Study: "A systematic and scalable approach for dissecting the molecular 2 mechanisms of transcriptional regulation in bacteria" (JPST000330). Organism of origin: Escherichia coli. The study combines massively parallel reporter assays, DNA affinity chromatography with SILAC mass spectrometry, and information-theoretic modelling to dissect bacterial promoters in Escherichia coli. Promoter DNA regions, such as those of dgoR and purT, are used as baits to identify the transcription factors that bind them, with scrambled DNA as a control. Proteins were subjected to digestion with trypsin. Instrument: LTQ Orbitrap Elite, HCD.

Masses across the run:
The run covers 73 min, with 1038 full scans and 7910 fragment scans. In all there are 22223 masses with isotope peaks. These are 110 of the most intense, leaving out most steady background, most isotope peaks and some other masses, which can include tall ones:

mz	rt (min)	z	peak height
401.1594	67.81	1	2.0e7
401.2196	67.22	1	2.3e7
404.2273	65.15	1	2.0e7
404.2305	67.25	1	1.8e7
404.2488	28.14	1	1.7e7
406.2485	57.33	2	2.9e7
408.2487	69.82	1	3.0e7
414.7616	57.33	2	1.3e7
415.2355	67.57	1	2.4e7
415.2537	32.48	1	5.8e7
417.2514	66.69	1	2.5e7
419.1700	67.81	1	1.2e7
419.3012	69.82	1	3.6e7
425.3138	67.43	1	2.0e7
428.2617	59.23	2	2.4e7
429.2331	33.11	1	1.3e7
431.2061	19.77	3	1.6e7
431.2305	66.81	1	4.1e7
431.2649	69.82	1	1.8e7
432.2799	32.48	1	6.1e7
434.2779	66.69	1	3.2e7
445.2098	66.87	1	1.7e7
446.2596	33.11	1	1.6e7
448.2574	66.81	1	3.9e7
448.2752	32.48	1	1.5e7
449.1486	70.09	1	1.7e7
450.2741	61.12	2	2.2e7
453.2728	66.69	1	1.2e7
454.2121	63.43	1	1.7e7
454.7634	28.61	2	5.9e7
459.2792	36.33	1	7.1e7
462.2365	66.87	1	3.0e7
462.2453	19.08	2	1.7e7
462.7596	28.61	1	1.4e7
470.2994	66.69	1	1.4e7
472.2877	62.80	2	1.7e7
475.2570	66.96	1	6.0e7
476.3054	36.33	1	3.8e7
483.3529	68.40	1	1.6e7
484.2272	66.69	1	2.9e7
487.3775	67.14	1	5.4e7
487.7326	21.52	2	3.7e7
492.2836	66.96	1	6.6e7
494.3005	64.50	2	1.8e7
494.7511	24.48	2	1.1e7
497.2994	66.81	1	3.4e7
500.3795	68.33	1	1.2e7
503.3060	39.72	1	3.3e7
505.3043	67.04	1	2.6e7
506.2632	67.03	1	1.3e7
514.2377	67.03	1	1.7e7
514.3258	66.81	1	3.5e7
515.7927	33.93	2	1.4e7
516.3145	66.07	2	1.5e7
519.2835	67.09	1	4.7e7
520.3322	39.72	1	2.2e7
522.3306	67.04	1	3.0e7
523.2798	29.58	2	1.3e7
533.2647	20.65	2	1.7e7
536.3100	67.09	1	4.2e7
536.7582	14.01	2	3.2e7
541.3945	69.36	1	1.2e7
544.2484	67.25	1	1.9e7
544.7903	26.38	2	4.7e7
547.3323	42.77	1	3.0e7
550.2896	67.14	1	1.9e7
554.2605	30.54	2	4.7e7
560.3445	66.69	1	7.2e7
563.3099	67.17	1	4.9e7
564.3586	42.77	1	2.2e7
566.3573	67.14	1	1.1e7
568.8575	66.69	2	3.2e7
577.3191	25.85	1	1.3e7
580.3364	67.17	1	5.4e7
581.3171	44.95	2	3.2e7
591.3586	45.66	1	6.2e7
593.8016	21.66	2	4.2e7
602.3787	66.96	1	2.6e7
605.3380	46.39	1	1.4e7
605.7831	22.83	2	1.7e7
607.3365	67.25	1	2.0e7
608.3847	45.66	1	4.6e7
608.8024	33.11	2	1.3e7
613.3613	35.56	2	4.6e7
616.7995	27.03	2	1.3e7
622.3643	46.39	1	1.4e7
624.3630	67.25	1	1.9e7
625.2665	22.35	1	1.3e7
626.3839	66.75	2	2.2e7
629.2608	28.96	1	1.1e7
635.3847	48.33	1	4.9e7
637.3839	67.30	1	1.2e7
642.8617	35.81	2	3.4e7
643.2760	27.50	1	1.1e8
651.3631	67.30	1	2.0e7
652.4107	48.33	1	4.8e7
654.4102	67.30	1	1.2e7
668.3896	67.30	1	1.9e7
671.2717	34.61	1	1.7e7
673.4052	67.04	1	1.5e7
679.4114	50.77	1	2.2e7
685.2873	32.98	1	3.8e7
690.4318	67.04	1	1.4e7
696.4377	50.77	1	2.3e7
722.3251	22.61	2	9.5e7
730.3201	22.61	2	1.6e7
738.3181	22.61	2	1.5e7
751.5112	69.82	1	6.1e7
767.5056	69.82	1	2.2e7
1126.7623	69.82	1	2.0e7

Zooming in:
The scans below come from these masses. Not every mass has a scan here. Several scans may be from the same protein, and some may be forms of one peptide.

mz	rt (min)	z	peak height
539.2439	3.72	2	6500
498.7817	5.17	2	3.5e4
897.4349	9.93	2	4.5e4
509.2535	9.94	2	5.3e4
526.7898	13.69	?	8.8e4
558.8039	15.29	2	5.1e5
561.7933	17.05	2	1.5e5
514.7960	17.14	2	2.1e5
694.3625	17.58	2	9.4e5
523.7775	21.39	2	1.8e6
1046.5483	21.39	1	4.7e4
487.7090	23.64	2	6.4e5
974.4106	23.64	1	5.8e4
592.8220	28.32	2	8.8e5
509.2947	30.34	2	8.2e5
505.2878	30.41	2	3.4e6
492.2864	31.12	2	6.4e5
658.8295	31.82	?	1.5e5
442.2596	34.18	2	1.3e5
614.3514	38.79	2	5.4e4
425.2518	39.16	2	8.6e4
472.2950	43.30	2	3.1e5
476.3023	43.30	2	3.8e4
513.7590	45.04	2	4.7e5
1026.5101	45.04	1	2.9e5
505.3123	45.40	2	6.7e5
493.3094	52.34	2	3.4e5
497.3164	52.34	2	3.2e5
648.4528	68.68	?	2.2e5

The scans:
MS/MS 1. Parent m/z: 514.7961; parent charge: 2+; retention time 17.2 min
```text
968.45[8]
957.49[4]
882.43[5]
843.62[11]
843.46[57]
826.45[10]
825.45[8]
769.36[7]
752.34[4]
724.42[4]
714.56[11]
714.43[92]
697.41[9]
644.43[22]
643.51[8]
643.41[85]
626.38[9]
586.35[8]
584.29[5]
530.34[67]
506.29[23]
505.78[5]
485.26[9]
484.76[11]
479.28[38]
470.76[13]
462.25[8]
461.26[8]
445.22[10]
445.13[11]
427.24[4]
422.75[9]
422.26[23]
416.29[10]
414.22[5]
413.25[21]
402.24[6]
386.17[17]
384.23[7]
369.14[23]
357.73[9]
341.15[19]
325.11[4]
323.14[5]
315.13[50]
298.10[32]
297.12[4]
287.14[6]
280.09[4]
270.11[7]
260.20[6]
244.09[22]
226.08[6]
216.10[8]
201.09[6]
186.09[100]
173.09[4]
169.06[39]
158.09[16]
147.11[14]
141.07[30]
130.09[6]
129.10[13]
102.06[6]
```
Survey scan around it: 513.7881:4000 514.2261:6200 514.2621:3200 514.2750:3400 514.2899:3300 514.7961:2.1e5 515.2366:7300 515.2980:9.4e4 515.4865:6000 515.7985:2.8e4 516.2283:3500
ID: ANEAINRLK [0.99]
Ion assignments: 102.06 imm. E, 129.10 y1-H2O, 130.09 y1-NH3, 147.11 y1, 158.09 a2, 169.06 b2-NH3, 173.09 int. EA-CO, 186.09 b2, 201.09 int. EA, 216.10 int. NE-CO, 226.08 int. NE-H2O, 244.09 int. NE, 260.20 y2, 287.14 a3, 297.12 b3-H2O, 298.10 b3-NH3, 315.13 b3, 357.73 y6++, 369.14 b4-NH3, 384.23 int. INR, 386.17 b4, 413.25 y7-H2O++, 416.29 y3, 422.26 y7++, 422.75 y7++ isotope, 470.76 y8-NH3++, 479.28 y8++, 506.29 p-NH3++, 530.34 y4

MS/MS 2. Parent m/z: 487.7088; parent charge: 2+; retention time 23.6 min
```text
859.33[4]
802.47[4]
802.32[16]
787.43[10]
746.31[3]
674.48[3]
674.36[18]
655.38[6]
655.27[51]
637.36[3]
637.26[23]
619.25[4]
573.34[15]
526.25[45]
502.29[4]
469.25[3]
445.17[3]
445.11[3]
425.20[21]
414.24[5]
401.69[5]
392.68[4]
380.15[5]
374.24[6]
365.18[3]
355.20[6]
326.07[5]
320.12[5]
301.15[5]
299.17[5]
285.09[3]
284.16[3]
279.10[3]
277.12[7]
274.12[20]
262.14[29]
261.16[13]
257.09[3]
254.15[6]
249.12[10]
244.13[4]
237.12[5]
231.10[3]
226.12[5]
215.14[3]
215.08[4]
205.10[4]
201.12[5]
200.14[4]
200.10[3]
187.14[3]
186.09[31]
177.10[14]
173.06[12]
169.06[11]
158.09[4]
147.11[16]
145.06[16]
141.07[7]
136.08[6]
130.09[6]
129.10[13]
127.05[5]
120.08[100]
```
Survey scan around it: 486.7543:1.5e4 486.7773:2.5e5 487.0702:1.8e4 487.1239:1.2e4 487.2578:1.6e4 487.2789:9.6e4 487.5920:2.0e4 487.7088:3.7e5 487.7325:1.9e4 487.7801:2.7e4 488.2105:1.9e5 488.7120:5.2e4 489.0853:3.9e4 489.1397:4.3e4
ID: DGFETYDK [0.99]
Ion assignments: 120.08 imm. F, 129.10 y1-H2O, 130.09 y1-NH3, 136.08 imm. Y, 145.06 a2, 147.11 y1, 173.06 b2, 177.10 int. GF-CO, 205.10 int. GF, 231.10 int. ET, 244.13 y2-H2O, 249.12 int. FE-CO, 262.14 y2, 277.12 int. FE, 279.10 int. YD, 320.12 b3, 380.15 int. TYD, 392.68 y6-H2O++, 401.69 y6++, 425.20 y3, 526.25 y4

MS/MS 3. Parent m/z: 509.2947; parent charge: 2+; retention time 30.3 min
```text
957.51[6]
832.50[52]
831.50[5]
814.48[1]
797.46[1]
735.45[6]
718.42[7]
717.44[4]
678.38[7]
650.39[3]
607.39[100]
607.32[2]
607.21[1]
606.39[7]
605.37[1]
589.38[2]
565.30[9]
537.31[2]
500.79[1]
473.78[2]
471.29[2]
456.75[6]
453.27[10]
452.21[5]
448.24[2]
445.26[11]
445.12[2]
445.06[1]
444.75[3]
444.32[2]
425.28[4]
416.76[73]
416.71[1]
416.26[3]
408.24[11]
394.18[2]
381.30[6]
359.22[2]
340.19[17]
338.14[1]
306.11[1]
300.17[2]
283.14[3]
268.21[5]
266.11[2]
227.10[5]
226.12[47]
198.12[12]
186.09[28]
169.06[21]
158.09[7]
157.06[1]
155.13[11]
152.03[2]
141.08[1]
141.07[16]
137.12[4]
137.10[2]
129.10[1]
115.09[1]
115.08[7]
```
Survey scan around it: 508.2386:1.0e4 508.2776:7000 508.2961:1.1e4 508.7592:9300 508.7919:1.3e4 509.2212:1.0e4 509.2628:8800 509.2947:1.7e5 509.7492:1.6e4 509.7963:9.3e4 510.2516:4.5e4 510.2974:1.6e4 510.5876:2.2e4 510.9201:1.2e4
ID: ANPQPELLK[+8.0142] [0.99]
Ion assignments: 137.12 y1-H2O, 155.13 y1, 158.09 a2, 169.06 b2-NH3, 186.09 b2, 198.12 int. PQ-CO, 226.12 int. PQ, 227.10 int. PE, 266.11 b3-NH3, 268.21 y2, 283.14 b3, 340.19 int. PEL, 359.22 y6-H2O++, 381.30 y3, 394.18 b4-NH3, 408.24 y7-NH3++, 416.76 y7++, 452.21 int. PQPE, 453.27 int. PELL, 473.78 y8++, 500.79 p-NH3++, 565.30 int. PQPEL, 589.38 y5-H2O, 607.39 y5, 678.38 int. PQPELL, 717.44 y6-H2O, 718.42 y6-NH3, 735.45 y6, 832.50 y7

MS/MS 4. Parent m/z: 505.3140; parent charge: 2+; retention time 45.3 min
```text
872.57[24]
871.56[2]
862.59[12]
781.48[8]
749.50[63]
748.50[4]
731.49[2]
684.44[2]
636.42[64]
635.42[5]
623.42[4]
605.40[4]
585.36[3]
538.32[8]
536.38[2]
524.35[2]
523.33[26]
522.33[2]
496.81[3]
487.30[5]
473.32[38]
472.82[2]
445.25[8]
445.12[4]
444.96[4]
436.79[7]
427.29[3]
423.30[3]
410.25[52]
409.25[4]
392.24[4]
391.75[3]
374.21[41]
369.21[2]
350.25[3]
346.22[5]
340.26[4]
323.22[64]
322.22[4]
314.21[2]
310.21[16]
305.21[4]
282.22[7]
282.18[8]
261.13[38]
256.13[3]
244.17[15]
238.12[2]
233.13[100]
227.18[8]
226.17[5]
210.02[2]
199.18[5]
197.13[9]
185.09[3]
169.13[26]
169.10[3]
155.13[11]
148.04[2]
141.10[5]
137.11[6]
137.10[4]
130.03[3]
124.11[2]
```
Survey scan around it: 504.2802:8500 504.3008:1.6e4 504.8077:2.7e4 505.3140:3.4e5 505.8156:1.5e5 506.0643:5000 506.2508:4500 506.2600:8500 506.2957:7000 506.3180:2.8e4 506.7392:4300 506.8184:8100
ID: M[+15.9949]LILISPAK[+8.0142] [0.99]
Ion assignments: 137.11 y1-H2O, 141.10 int. PA-CO, 155.13 y1, 169.10 int. PA, 185.09 int. SP, 197.13 b2-CH4SO, 199.18 int. LI-CO, 226.17 y2, 227.18 int. LI, 233.13 a2, 238.12 int. SPA-H2O, 256.13 int. SPA, 261.13 b2, 305.21 y3-H2O, 310.21 b3-CH4SO, 314.21 int. LIS, 323.22 y3, 340.26 int. LIL, 346.22 a3, 369.21 int. ISPA, 374.21 b3, 392.24 y4-H2O, 410.25 y4, 423.30 b4-CH4SO, 427.29 int. ILIS, 473.32 p-CH4SO++, 487.30 b4, 496.81 p-NH3++, 523.33 y5, 524.35 y5 isotope, 536.38 b5-CH4SO, 623.42 b6-CH4SO, 636.42 y6, 731.49 y7-H2O, 749.50 y7, 862.59 y8

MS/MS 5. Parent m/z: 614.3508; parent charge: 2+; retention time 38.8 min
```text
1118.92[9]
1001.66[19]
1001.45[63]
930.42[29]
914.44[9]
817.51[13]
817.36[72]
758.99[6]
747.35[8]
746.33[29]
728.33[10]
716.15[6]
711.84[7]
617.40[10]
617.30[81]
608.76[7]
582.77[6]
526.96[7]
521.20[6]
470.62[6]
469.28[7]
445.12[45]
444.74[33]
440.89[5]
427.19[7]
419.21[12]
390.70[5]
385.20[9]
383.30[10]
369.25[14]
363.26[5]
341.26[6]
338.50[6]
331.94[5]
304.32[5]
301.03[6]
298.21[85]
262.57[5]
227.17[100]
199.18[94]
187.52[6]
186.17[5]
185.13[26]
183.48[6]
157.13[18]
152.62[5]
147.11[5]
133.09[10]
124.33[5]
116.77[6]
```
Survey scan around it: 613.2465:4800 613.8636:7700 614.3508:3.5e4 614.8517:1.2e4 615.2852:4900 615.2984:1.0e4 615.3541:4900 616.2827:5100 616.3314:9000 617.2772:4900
ID: LLALAEPTSNAK [0.90]
Ion assignments: 147.11 y1, 199.18 a2, 227.17 b2, 298.21 b3, 369.25 int. LALA, 385.20 int. ALAE, 419.21 y4, 617.30 y6

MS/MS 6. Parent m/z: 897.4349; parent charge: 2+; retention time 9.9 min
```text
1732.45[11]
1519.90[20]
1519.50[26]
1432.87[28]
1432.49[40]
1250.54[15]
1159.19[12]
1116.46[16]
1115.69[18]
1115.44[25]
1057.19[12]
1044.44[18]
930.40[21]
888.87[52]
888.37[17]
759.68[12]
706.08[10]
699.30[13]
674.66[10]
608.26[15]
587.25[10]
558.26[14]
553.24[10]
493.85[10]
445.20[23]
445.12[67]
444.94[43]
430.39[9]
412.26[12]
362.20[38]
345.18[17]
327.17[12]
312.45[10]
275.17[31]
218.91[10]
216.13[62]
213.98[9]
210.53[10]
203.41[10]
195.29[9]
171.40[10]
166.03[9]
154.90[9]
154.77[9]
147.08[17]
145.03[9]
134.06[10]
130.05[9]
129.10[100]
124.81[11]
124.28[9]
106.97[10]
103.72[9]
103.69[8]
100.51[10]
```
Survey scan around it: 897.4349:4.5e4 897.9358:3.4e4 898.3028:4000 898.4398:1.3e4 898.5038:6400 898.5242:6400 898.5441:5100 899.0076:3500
ID: ARAISSSQENASTESKQ [0.90]
Ion assignments: 130.05 y1-NH3, 147.08 y1, 275.17 y2, 345.18 y3-NH3, 362.20 y3, 412.26 b4, 558.26 b11++

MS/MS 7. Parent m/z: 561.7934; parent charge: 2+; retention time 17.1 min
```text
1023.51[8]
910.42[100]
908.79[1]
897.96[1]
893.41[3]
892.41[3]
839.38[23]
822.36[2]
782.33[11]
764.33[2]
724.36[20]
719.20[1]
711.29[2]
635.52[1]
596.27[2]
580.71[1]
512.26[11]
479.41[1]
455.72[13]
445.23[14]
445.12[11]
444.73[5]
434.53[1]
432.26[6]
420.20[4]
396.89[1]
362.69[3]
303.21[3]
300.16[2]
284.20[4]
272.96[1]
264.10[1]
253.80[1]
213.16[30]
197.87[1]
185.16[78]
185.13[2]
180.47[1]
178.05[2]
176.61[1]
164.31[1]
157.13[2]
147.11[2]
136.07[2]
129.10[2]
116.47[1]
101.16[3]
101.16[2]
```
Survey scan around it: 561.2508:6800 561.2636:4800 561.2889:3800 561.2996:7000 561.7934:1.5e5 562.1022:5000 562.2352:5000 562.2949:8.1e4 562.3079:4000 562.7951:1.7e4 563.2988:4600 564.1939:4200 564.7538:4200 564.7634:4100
ID: VIADYEERK [0.99]
Ion assignments: 129.10 y1-H2O, 136.07 imm. Y, 147.11 y1, 157.13 int. IA-CO, 185.13 int. IA, 185.16 a2, 213.16 b2, 284.20 b3, 300.16 int. IAD, 303.21 y2, 362.69 y5++, 420.20 y6++, 432.26 y3, 455.72 y7++, 512.26 y8++, 724.36 y5, 822.36 y6-NH3, 839.38 y6, 892.41 y7-H2O, 893.41 y7-H2O isotope, 910.42 y7, 1023.51 y8

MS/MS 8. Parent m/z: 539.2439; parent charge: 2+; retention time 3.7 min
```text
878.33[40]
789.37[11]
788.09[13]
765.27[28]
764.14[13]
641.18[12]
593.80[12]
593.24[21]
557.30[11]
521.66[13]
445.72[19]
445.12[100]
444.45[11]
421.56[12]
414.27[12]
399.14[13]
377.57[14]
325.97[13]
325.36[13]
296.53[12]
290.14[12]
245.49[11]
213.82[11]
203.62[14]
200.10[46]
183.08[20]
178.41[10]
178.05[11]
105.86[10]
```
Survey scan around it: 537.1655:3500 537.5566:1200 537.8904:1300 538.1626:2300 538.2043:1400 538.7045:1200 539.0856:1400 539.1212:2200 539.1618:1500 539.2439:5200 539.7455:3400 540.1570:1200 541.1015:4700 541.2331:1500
ID: AQLGDERSDS [0.60]; anything else [0.40]
Ion assignments: 183.08 b2-NH3, 200.10 b2, 593.24 y5

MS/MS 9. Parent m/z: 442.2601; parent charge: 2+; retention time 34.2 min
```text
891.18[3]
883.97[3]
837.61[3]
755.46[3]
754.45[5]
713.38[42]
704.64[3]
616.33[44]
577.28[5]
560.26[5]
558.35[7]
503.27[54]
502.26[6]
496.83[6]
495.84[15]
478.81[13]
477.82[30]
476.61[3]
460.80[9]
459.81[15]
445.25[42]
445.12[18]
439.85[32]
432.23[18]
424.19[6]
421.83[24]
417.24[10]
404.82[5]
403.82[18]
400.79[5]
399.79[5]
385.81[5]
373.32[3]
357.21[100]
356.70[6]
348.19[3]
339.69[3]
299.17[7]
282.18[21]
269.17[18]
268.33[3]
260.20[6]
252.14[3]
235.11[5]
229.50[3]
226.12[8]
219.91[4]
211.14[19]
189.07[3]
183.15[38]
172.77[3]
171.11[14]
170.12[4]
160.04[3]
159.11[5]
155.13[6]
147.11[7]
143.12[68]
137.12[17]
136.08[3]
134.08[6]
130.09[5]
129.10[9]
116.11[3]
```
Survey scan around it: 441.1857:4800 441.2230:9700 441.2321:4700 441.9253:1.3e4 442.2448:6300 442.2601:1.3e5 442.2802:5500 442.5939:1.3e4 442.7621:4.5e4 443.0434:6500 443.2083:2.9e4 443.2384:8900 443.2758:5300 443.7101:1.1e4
ID: GLPLAYNK[+8.0142] [0.99]
Ion assignments: 136.08 imm. Y, 137.12 y1-H2O, 143.12 a2, 155.13 y1, 171.11 b2, 252.14 y4++, 269.17 y2, 282.18 int. PLA, 348.19 int. LAY, 357.21 y6++, 432.23 y3, 445.25 int. PLAY, 503.27 y4

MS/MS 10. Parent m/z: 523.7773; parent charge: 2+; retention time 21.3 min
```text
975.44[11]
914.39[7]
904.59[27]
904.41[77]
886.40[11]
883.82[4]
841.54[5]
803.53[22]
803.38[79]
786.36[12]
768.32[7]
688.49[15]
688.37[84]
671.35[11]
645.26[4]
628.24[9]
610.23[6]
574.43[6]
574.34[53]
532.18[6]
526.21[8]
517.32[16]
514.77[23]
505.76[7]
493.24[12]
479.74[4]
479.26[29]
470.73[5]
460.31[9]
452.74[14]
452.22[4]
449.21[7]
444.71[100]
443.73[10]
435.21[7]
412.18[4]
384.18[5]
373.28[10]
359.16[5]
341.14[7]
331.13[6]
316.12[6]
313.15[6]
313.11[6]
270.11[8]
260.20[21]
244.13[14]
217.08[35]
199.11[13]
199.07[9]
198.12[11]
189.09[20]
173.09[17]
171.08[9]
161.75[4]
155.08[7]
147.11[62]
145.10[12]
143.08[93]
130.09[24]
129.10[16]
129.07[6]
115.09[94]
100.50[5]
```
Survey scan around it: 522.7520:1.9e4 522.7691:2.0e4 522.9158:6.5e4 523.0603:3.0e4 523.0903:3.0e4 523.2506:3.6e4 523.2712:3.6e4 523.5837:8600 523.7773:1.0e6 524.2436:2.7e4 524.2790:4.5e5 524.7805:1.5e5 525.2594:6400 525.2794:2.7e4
ID: AATDNGGSLIK [0.99]
Ion assignments: 115.09 a2, 129.10 y1-H2O, 130.09 y1-NH3, 143.08 b2, 145.10 int. AT-CO, 147.11 y1, 155.08 int. AT-H2O, 173.09 int. AT, 189.09 int. TD-CO, 199.07 int. TD-H2O, 217.08 int. TD, 244.13 b3, 260.20 y2, 313.11 int. TDN-H2O, 316.12 int. NGGS, 331.13 int. TDN, 341.14 b4-H2O, 359.16 b4, 373.28 y3, 443.73 y9-H2O++, 452.74 y9++, 460.31 y4, 479.26 y10-H2O++, 479.74 y10-NH3++, 514.77 p-H2O++, 517.32 y5, 574.34 y6, 671.35 y7-NH3

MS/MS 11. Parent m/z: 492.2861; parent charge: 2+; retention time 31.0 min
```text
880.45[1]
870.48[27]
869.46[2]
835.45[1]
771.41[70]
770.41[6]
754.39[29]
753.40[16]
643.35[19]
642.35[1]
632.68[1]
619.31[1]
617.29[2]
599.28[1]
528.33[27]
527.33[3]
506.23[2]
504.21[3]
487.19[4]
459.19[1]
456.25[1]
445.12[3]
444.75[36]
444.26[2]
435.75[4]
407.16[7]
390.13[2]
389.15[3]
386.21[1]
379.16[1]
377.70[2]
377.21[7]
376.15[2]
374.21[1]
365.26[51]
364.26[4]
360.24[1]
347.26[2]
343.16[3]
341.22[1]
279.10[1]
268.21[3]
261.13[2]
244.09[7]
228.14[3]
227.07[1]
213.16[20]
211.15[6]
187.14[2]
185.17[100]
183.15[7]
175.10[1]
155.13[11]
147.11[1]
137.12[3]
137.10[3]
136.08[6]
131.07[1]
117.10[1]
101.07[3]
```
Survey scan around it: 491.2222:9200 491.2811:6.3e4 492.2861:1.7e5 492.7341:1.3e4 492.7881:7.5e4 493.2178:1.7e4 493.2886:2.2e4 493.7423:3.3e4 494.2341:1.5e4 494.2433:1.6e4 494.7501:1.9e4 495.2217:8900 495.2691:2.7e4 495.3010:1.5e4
ID: LVQDYPIK[+8.0142] [0.99]
Ion assignments: 101.07 imm. Q, 136.08 imm. Y, 137.12 y1-H2O, 155.13 y1, 183.15 int. PI-CO, 185.17 a2, 211.15 int. PI, 213.16 b2, 228.14 int. VQ, 244.09 int. QD, 261.13 int. YP, 268.21 y2, 279.10 int. DY, 341.22 b3, 343.16 int. VQD, 347.26 y3-H2O, 365.26 y3, 374.21 int. YPI, 376.15 int. DYP, 377.21 y6-H2O++, 377.70 y6-NH3++, 386.21 y6++, 407.16 int. QDY, 435.75 y7++, 504.21 int. QDYP, 506.23 int. VQDY, 528.33 y4, 619.31 b5, 643.35 y5, 753.40 y6-H2O, 754.39 y6-NH3, 771.41 y6, 870.48 y7

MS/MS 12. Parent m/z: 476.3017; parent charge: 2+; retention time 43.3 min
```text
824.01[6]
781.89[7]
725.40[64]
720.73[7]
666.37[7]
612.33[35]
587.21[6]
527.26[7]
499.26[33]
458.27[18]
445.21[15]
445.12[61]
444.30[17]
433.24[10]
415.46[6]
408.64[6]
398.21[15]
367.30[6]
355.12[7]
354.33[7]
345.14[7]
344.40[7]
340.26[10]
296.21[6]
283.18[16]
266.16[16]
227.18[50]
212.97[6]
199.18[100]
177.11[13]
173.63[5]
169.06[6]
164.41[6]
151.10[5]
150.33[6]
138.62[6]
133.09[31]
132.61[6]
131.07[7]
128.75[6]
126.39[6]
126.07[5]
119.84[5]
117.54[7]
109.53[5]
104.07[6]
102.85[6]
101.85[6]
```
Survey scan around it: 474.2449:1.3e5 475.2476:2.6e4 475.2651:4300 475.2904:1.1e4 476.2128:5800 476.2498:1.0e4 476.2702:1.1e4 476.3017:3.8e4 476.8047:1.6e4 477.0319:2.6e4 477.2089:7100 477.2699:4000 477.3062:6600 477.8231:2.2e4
ID: LLLLTDQK[+8.0142] [0.99]
Ion assignments: 199.18 a2, 227.18 b2, 266.16 y2-NH3, 283.18 y2, 340.26 b3, 345.14 int. TDQ, 398.21 y3, 499.26 y4, 612.33 y5, 725.40 y6

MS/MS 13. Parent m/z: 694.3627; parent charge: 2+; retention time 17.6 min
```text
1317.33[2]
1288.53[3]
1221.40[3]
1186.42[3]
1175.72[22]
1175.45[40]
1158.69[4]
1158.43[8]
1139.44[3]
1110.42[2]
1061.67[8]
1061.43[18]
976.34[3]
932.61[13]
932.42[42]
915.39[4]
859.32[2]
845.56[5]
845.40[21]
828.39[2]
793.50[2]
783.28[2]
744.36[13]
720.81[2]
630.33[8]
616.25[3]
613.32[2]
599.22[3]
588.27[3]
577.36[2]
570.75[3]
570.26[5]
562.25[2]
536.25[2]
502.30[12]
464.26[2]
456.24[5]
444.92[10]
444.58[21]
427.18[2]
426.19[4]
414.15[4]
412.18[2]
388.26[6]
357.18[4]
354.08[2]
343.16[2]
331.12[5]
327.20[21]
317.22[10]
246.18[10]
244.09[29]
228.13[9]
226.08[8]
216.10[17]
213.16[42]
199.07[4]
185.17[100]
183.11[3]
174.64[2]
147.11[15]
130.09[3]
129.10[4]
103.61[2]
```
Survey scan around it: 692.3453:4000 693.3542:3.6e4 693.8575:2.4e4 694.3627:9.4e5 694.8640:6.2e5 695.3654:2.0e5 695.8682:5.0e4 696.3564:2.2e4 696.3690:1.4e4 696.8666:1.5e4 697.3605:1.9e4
ID: VINESTNQNAAVK [0.99]
Ion assignments: 129.10 y1-H2O, 130.09 y1-NH3, 147.11 y1, 185.17 a2, 213.16 b2, 246.18 y2, 317.22 y3, 327.20 b3, 331.12 int. NES, 357.18 int. INE, 388.26 y4, 502.30 y5

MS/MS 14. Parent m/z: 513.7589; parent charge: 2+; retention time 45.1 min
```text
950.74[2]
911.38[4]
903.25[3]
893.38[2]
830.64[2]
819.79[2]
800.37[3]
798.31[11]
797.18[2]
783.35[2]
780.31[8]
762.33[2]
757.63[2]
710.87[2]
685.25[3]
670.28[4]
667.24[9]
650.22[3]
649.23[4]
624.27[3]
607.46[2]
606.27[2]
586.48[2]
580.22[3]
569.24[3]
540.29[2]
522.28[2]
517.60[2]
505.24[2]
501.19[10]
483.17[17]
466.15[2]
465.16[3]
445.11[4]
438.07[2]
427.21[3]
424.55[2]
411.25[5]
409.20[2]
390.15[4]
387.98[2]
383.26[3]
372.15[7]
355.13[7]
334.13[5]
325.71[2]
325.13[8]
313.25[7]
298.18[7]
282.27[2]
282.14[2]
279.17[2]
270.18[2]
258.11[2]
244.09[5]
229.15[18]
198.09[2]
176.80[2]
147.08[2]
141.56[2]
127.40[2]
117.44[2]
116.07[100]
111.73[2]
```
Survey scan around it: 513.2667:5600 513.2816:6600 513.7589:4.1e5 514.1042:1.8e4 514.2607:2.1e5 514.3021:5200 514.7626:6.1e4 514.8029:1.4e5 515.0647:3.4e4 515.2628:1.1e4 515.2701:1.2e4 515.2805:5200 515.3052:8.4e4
ID: EGADQPSILP [0.90]
Ion assignments: 116.07 y1, 229.15 y2, 244.09 int. DQ, 258.11 b3, 298.18 int. PSI, 355.13 b4-H2O, 372.15 int. GADQ, 411.25 y4-H2O, 483.17 b5-H2O, 501.19 b5, 505.24 p-NH3++, 580.22 b6-H2O

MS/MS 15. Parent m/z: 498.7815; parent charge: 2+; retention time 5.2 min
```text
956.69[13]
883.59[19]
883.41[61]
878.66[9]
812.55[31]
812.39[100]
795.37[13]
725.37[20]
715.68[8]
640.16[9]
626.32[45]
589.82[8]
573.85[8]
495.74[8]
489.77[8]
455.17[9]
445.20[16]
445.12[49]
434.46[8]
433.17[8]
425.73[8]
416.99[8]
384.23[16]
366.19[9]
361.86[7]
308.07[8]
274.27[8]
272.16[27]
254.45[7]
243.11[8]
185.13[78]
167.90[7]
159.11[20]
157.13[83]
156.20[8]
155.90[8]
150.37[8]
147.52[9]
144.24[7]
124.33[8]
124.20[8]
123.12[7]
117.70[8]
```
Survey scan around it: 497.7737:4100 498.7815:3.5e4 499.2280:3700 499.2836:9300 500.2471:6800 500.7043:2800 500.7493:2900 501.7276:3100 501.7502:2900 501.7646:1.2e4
ID: IASVQNTQK[+8.0142] [0.98]
Ion assignments: 157.13 a2, 185.13 b2, 272.16 b3, 384.23 y3, 489.77 p-H2O++, 626.32 y5

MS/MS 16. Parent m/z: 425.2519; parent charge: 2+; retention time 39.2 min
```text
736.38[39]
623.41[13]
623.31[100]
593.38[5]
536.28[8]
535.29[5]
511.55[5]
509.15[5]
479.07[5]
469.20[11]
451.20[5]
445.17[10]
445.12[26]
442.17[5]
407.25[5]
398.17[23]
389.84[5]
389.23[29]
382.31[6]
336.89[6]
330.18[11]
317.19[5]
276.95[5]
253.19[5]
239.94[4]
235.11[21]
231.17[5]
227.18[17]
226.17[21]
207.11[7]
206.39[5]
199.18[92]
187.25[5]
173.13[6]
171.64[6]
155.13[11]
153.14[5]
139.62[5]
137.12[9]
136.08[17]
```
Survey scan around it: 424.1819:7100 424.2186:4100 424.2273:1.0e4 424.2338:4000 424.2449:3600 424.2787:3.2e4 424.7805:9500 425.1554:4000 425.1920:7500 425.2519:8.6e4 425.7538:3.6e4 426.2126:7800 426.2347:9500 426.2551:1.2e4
ID: IISFYAK[+8.0142] [0.99]
Ion assignments: 136.08 imm. Y, 137.12 y1-H2O, 155.13 y1, 199.18 a2, 207.11 int. SF-CO, 226.17 y2, 227.18 b2, 235.11 int. SF, 389.23 y3, 398.17 int. SFY, 469.20 int. SFYA, 536.28 y4, 623.31 y5

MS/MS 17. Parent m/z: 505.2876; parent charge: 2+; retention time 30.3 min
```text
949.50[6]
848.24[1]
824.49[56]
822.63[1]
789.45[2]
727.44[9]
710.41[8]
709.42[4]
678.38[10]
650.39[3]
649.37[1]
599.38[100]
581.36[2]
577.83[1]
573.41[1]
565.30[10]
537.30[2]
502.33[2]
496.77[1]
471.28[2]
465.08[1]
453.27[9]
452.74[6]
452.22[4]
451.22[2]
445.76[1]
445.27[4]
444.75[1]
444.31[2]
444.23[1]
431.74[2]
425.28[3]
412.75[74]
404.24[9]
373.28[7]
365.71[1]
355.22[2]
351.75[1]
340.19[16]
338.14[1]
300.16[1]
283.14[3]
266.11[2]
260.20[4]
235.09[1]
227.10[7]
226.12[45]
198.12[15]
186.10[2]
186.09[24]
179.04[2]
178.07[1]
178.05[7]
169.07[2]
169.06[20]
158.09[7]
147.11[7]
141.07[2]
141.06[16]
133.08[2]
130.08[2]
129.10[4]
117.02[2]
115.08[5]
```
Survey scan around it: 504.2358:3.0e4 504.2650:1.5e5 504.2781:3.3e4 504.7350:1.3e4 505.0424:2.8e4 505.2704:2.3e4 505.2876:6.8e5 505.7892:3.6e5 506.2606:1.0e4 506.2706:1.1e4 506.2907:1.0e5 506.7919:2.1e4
Relative to scan 3, this peptide measures about 8.01 Da lighter. The peaks in common include scan 3's b2 and b3. Moved by the same mass: scan 3's y2 to 260.20, y3 to 373.28, y5 to 599.38, y6 to 727.44, y7 to 824.49.
ID: ANPQPELLK [0.99]
Ion assignments: 129.10 y1-H2O, 169.06 b2-NH3, 186.09 b2, 198.12 int. PQ-CO, 226.12 int. PQ, 227.10 int. PE, 260.20 y2, 266.11 b3-NH3, 283.14 b3, 340.19 int. PEL, 355.22 y6-H2O++, 373.28 y3, 404.24 y7-NH3++, 412.75 y7++, 452.22 int. PQPE, 453.27 int. PELL, 496.77 p-NH3++, 502.33 y4, 565.30 int. PQPEL, 581.36 y5-H2O, 599.38 y5, 678.38 int. PQPELL, 709.42 y6-H2O, 710.41 y6-NH3, 727.44 y6, 824.49 y7

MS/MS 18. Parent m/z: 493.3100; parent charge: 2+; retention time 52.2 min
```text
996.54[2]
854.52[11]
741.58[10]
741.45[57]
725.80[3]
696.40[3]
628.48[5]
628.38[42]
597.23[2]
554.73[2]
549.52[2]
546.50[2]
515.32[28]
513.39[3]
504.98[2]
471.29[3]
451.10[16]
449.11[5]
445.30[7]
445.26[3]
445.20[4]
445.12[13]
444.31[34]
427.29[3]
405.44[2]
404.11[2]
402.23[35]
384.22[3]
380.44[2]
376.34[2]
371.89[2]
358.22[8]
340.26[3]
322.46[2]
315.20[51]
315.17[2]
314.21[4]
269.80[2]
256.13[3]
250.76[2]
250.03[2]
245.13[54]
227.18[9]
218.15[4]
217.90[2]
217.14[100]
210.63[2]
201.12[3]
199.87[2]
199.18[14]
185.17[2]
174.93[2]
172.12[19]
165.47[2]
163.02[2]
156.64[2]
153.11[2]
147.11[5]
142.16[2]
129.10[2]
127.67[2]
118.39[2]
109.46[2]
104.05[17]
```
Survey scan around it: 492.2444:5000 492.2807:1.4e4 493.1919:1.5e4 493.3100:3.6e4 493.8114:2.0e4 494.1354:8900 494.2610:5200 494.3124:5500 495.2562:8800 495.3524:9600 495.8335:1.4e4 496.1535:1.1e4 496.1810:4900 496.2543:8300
ID: MLILISPAK [0.99]
Ion assignments: 104.05 imm. M, 129.10 y1-H2O, 147.11 y1, 199.18 int. LI-CO, 201.12 y2-NH3, 217.14 a2, 218.15 y2, 227.18 int. LI, 245.13 b2, 256.13 int. SPA, 314.21 int. LIS, 315.20 y3, 340.26 int. LIL, 358.22 b3, 384.22 y4-H2O, 402.23 y4, 427.29 int. ILIS, 515.32 y5

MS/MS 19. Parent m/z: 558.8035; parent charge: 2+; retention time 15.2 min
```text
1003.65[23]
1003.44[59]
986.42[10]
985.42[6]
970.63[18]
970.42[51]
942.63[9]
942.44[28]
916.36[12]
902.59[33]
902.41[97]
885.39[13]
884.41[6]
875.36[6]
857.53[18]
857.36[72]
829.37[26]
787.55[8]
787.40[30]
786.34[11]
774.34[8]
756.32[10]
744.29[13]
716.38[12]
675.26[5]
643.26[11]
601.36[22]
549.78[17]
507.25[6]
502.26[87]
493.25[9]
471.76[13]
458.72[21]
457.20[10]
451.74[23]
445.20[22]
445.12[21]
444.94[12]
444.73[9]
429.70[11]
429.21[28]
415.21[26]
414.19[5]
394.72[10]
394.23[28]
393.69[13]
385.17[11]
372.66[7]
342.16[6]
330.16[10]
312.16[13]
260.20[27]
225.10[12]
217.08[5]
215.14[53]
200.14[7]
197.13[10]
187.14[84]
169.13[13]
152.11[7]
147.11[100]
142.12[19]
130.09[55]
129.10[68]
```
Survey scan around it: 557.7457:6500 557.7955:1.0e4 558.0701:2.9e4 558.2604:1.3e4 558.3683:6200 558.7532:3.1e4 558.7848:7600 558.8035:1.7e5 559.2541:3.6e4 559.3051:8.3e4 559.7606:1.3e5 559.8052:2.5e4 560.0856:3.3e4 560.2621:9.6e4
ID: LTDADRNALK [0.99]
Ion assignments: 129.10 y1-H2O, 130.09 y1-NH3, 147.11 y1, 187.14 a2, 197.13 b2-H2O, 215.14 b2, 260.20 y2, 312.16 b3-H2O, 330.16 b3, 393.69 b7++, 394.23 y7++, 394.72 y7++ isotope, 429.21 b8++, 451.74 y8++, 502.26 y9++

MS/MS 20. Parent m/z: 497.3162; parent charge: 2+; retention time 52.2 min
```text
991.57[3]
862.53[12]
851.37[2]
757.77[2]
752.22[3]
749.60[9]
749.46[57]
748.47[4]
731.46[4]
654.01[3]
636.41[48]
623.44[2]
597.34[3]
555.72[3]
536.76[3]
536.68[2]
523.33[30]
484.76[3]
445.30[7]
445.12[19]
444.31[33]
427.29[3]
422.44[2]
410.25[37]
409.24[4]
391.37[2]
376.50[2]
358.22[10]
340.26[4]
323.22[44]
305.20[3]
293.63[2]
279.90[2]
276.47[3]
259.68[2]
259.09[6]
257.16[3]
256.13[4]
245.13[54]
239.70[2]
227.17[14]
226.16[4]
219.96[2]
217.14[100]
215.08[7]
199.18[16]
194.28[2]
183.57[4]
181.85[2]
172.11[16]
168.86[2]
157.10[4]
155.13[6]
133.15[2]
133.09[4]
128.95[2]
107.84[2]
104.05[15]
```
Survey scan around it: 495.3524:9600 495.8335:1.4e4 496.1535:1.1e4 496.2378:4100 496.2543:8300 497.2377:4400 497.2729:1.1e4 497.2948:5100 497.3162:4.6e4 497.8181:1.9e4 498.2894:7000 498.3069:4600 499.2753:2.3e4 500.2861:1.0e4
Compared with scan 18, this peptide measures about 8.01 Da heavier. Shared peaks include scan 18's b2 and b3. Moved by the same mass: scan 18's y1 to 155.13, y2 to 226.16, y3 to 323.22, y4 to 410.25, y5 to 523.33.
ID: MLILISPAK[+8.0142] [0.99]
Ion assignments: 104.05 imm. M, 155.13 y1, 199.18 int. LI-CO, 217.14 a2, 226.16 y2, 227.17 int. LI, 245.13 b2, 256.13 int. SPA, 305.20 y3-H2O, 323.22 y3, 340.26 int. LIL, 358.22 b3, 410.25 y4, 427.29 int. ILIS, 523.33 y5, 636.41 y6

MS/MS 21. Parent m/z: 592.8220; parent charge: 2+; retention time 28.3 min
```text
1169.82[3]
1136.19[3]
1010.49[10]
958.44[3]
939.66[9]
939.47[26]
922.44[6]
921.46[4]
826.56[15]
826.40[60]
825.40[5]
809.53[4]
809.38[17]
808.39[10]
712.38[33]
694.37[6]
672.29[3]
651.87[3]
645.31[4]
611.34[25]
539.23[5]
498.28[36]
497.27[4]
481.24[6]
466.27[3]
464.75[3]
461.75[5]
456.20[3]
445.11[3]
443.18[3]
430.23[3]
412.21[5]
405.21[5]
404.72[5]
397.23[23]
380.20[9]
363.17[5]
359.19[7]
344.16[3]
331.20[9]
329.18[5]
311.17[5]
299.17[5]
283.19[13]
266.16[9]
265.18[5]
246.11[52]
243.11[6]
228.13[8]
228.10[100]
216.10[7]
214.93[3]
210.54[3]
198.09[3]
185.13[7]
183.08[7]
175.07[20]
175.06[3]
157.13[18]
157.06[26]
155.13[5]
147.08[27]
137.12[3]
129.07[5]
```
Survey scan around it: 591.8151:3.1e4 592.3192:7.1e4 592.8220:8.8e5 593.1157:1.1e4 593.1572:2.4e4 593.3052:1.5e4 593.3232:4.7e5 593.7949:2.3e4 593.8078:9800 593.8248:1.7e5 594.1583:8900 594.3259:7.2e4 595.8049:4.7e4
ID: SSALNTLTNQK[+8.0142] [0.99]
Ion assignments: 137.12 y1-H2O, 147.08 a2, 155.13 y1, 157.06 b2-H2O, 157.13 int. AL-CO, 175.07 b2, 185.13 int. AL, 198.09 int. NT-H2O, 216.10 int. NT, 228.10 b3-H2O, 228.13 int. LN, 243.11 int. NQ, 246.11 b3, 265.18 y2-H2O, 266.16 y2-NH3, 283.19 y2, 299.17 int. ALN, 311.17 int. LNT-H2O, 329.18 int. LNT, 331.20 a4, 344.16 int. TNQ, 359.19 b4, 380.20 y3-NH3, 397.23 y3, 404.72 y7-H2O++, 405.21 y7-NH3++, 430.23 int. NTLT, 461.75 y8-NH3++, 498.28 y4

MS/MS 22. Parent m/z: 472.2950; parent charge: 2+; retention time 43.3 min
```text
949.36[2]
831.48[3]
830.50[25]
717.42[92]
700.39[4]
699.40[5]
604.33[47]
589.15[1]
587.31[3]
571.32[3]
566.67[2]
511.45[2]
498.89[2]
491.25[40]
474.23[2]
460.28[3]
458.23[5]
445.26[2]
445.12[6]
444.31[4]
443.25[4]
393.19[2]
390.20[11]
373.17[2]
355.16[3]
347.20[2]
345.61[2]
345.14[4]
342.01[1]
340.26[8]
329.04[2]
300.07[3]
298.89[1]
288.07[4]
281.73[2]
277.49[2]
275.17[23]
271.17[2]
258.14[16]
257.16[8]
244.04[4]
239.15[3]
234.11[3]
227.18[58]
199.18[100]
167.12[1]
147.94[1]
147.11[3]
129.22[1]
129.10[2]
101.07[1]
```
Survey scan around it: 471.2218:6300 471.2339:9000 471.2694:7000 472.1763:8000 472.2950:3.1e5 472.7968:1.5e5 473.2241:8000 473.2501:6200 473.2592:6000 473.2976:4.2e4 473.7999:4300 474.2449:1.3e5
Against scan 12, the neutral mass is about 8.01 Da lighter. Shared peaks include scan 12's b2 and b3. Moved by the same mass: scan 12's y2 to 275.17, y3 to 390.20, y4 to 491.25.
ID: LLLLTDQK [0.99]
Ion assignments: 101.07 imm. Q, 129.10 y1-H2O, 147.11 y1, 199.18 a2, 227.18 b2, 257.16 y2-H2O, 258.14 y2-NH3, 275.17 y2, 340.26 b3, 345.14 int. TDQ, 373.17 y3-NH3, 390.20 y3, 443.25 int. LLTD, 458.23 int. LTDQ, 491.25 y4, 587.31 y5-NH3, 604.33 y5, 699.40 y6-H2O, 700.39 y6-NH3, 717.42 y6, 830.50 y7

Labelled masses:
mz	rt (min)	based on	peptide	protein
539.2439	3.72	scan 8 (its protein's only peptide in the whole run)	AQLGDERSDS (uncertain)	yfcG, if the peptide is right (rests on one peptide)
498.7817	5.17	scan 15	IASVQNTQK[+8.0142]	atpG
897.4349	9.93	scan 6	ARAISSSQENASTESKQ	mdtE
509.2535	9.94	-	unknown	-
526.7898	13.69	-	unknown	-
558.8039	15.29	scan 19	LTDADRNALK	efeO
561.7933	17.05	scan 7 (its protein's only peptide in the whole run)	VIADYEERK	glyS (rests on one peptide)
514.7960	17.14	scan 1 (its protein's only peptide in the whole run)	ANEAINRLK	bepA (rests on one peptide)
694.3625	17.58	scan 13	VINESTNQNAAVK	secF
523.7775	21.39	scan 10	AATDNGGSLIK	atpG
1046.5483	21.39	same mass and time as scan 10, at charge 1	AATDNGGSLIK	atpG
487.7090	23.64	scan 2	DGFETYDK	efeO
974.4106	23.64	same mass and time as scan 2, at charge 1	DGFETYDK	efeO
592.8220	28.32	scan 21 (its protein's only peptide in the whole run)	SSALNTLTNQK[+8.0142]	engB (rests on one peptide)
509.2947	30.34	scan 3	ANPQPELLK[+8.0142]	pyrB
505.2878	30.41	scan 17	ANPQPELLK	pyrB
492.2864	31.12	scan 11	LVQDYPIK[+8.0142]	yafJ
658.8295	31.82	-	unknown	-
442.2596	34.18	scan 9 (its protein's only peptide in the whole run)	GLPLAYNK[+8.0142]	argH (rests on one peptide)
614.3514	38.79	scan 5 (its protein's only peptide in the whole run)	LLALAEPTSNAK	msrP (rests on one peptide)
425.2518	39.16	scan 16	IISFYAK[+8.0142]	yaaA
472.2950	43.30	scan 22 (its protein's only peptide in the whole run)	LLLLTDQK	proB (rests on one peptide)
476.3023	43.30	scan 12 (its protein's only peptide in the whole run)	LLLLTDQK[+8.0142]	proB (rests on one peptide)
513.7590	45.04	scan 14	EGADQPSILP	secF
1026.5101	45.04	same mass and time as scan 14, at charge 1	EGADQPSILP	secF
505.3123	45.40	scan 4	M[+15.9949]LILISPAK[+8.0142]	yaaA
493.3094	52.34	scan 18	MLILISPAK	yaaA
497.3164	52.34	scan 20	MLILISPAK[+8.0142]	yaaA
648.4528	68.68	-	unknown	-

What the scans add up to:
- Scans 2 and 19: 2 peptides of Iron uptake system component EfeO (efeO, Q8XAS6). These scans cover residues 338-355 of its 375 residues.
- Scans 4, 16, 18 and 20: 2 peptides of UPF0246 protein YaaA (yaaA, Q8XA76). These scans cover residues 1-9 and 203-209 of its 258 residues.
- Scans 10 and 15: 2 peptides of ATP synthase gamma chain (atpG, P0ABA8). These scans cover residues 11-19 and 249-259 of its 287 residues.
- Scans 13 and 14: 2 peptides of Protein translocase subunit SecF (secF, P0AG95). These scans cover residues 117-129 and 314-323 of its 323 residues.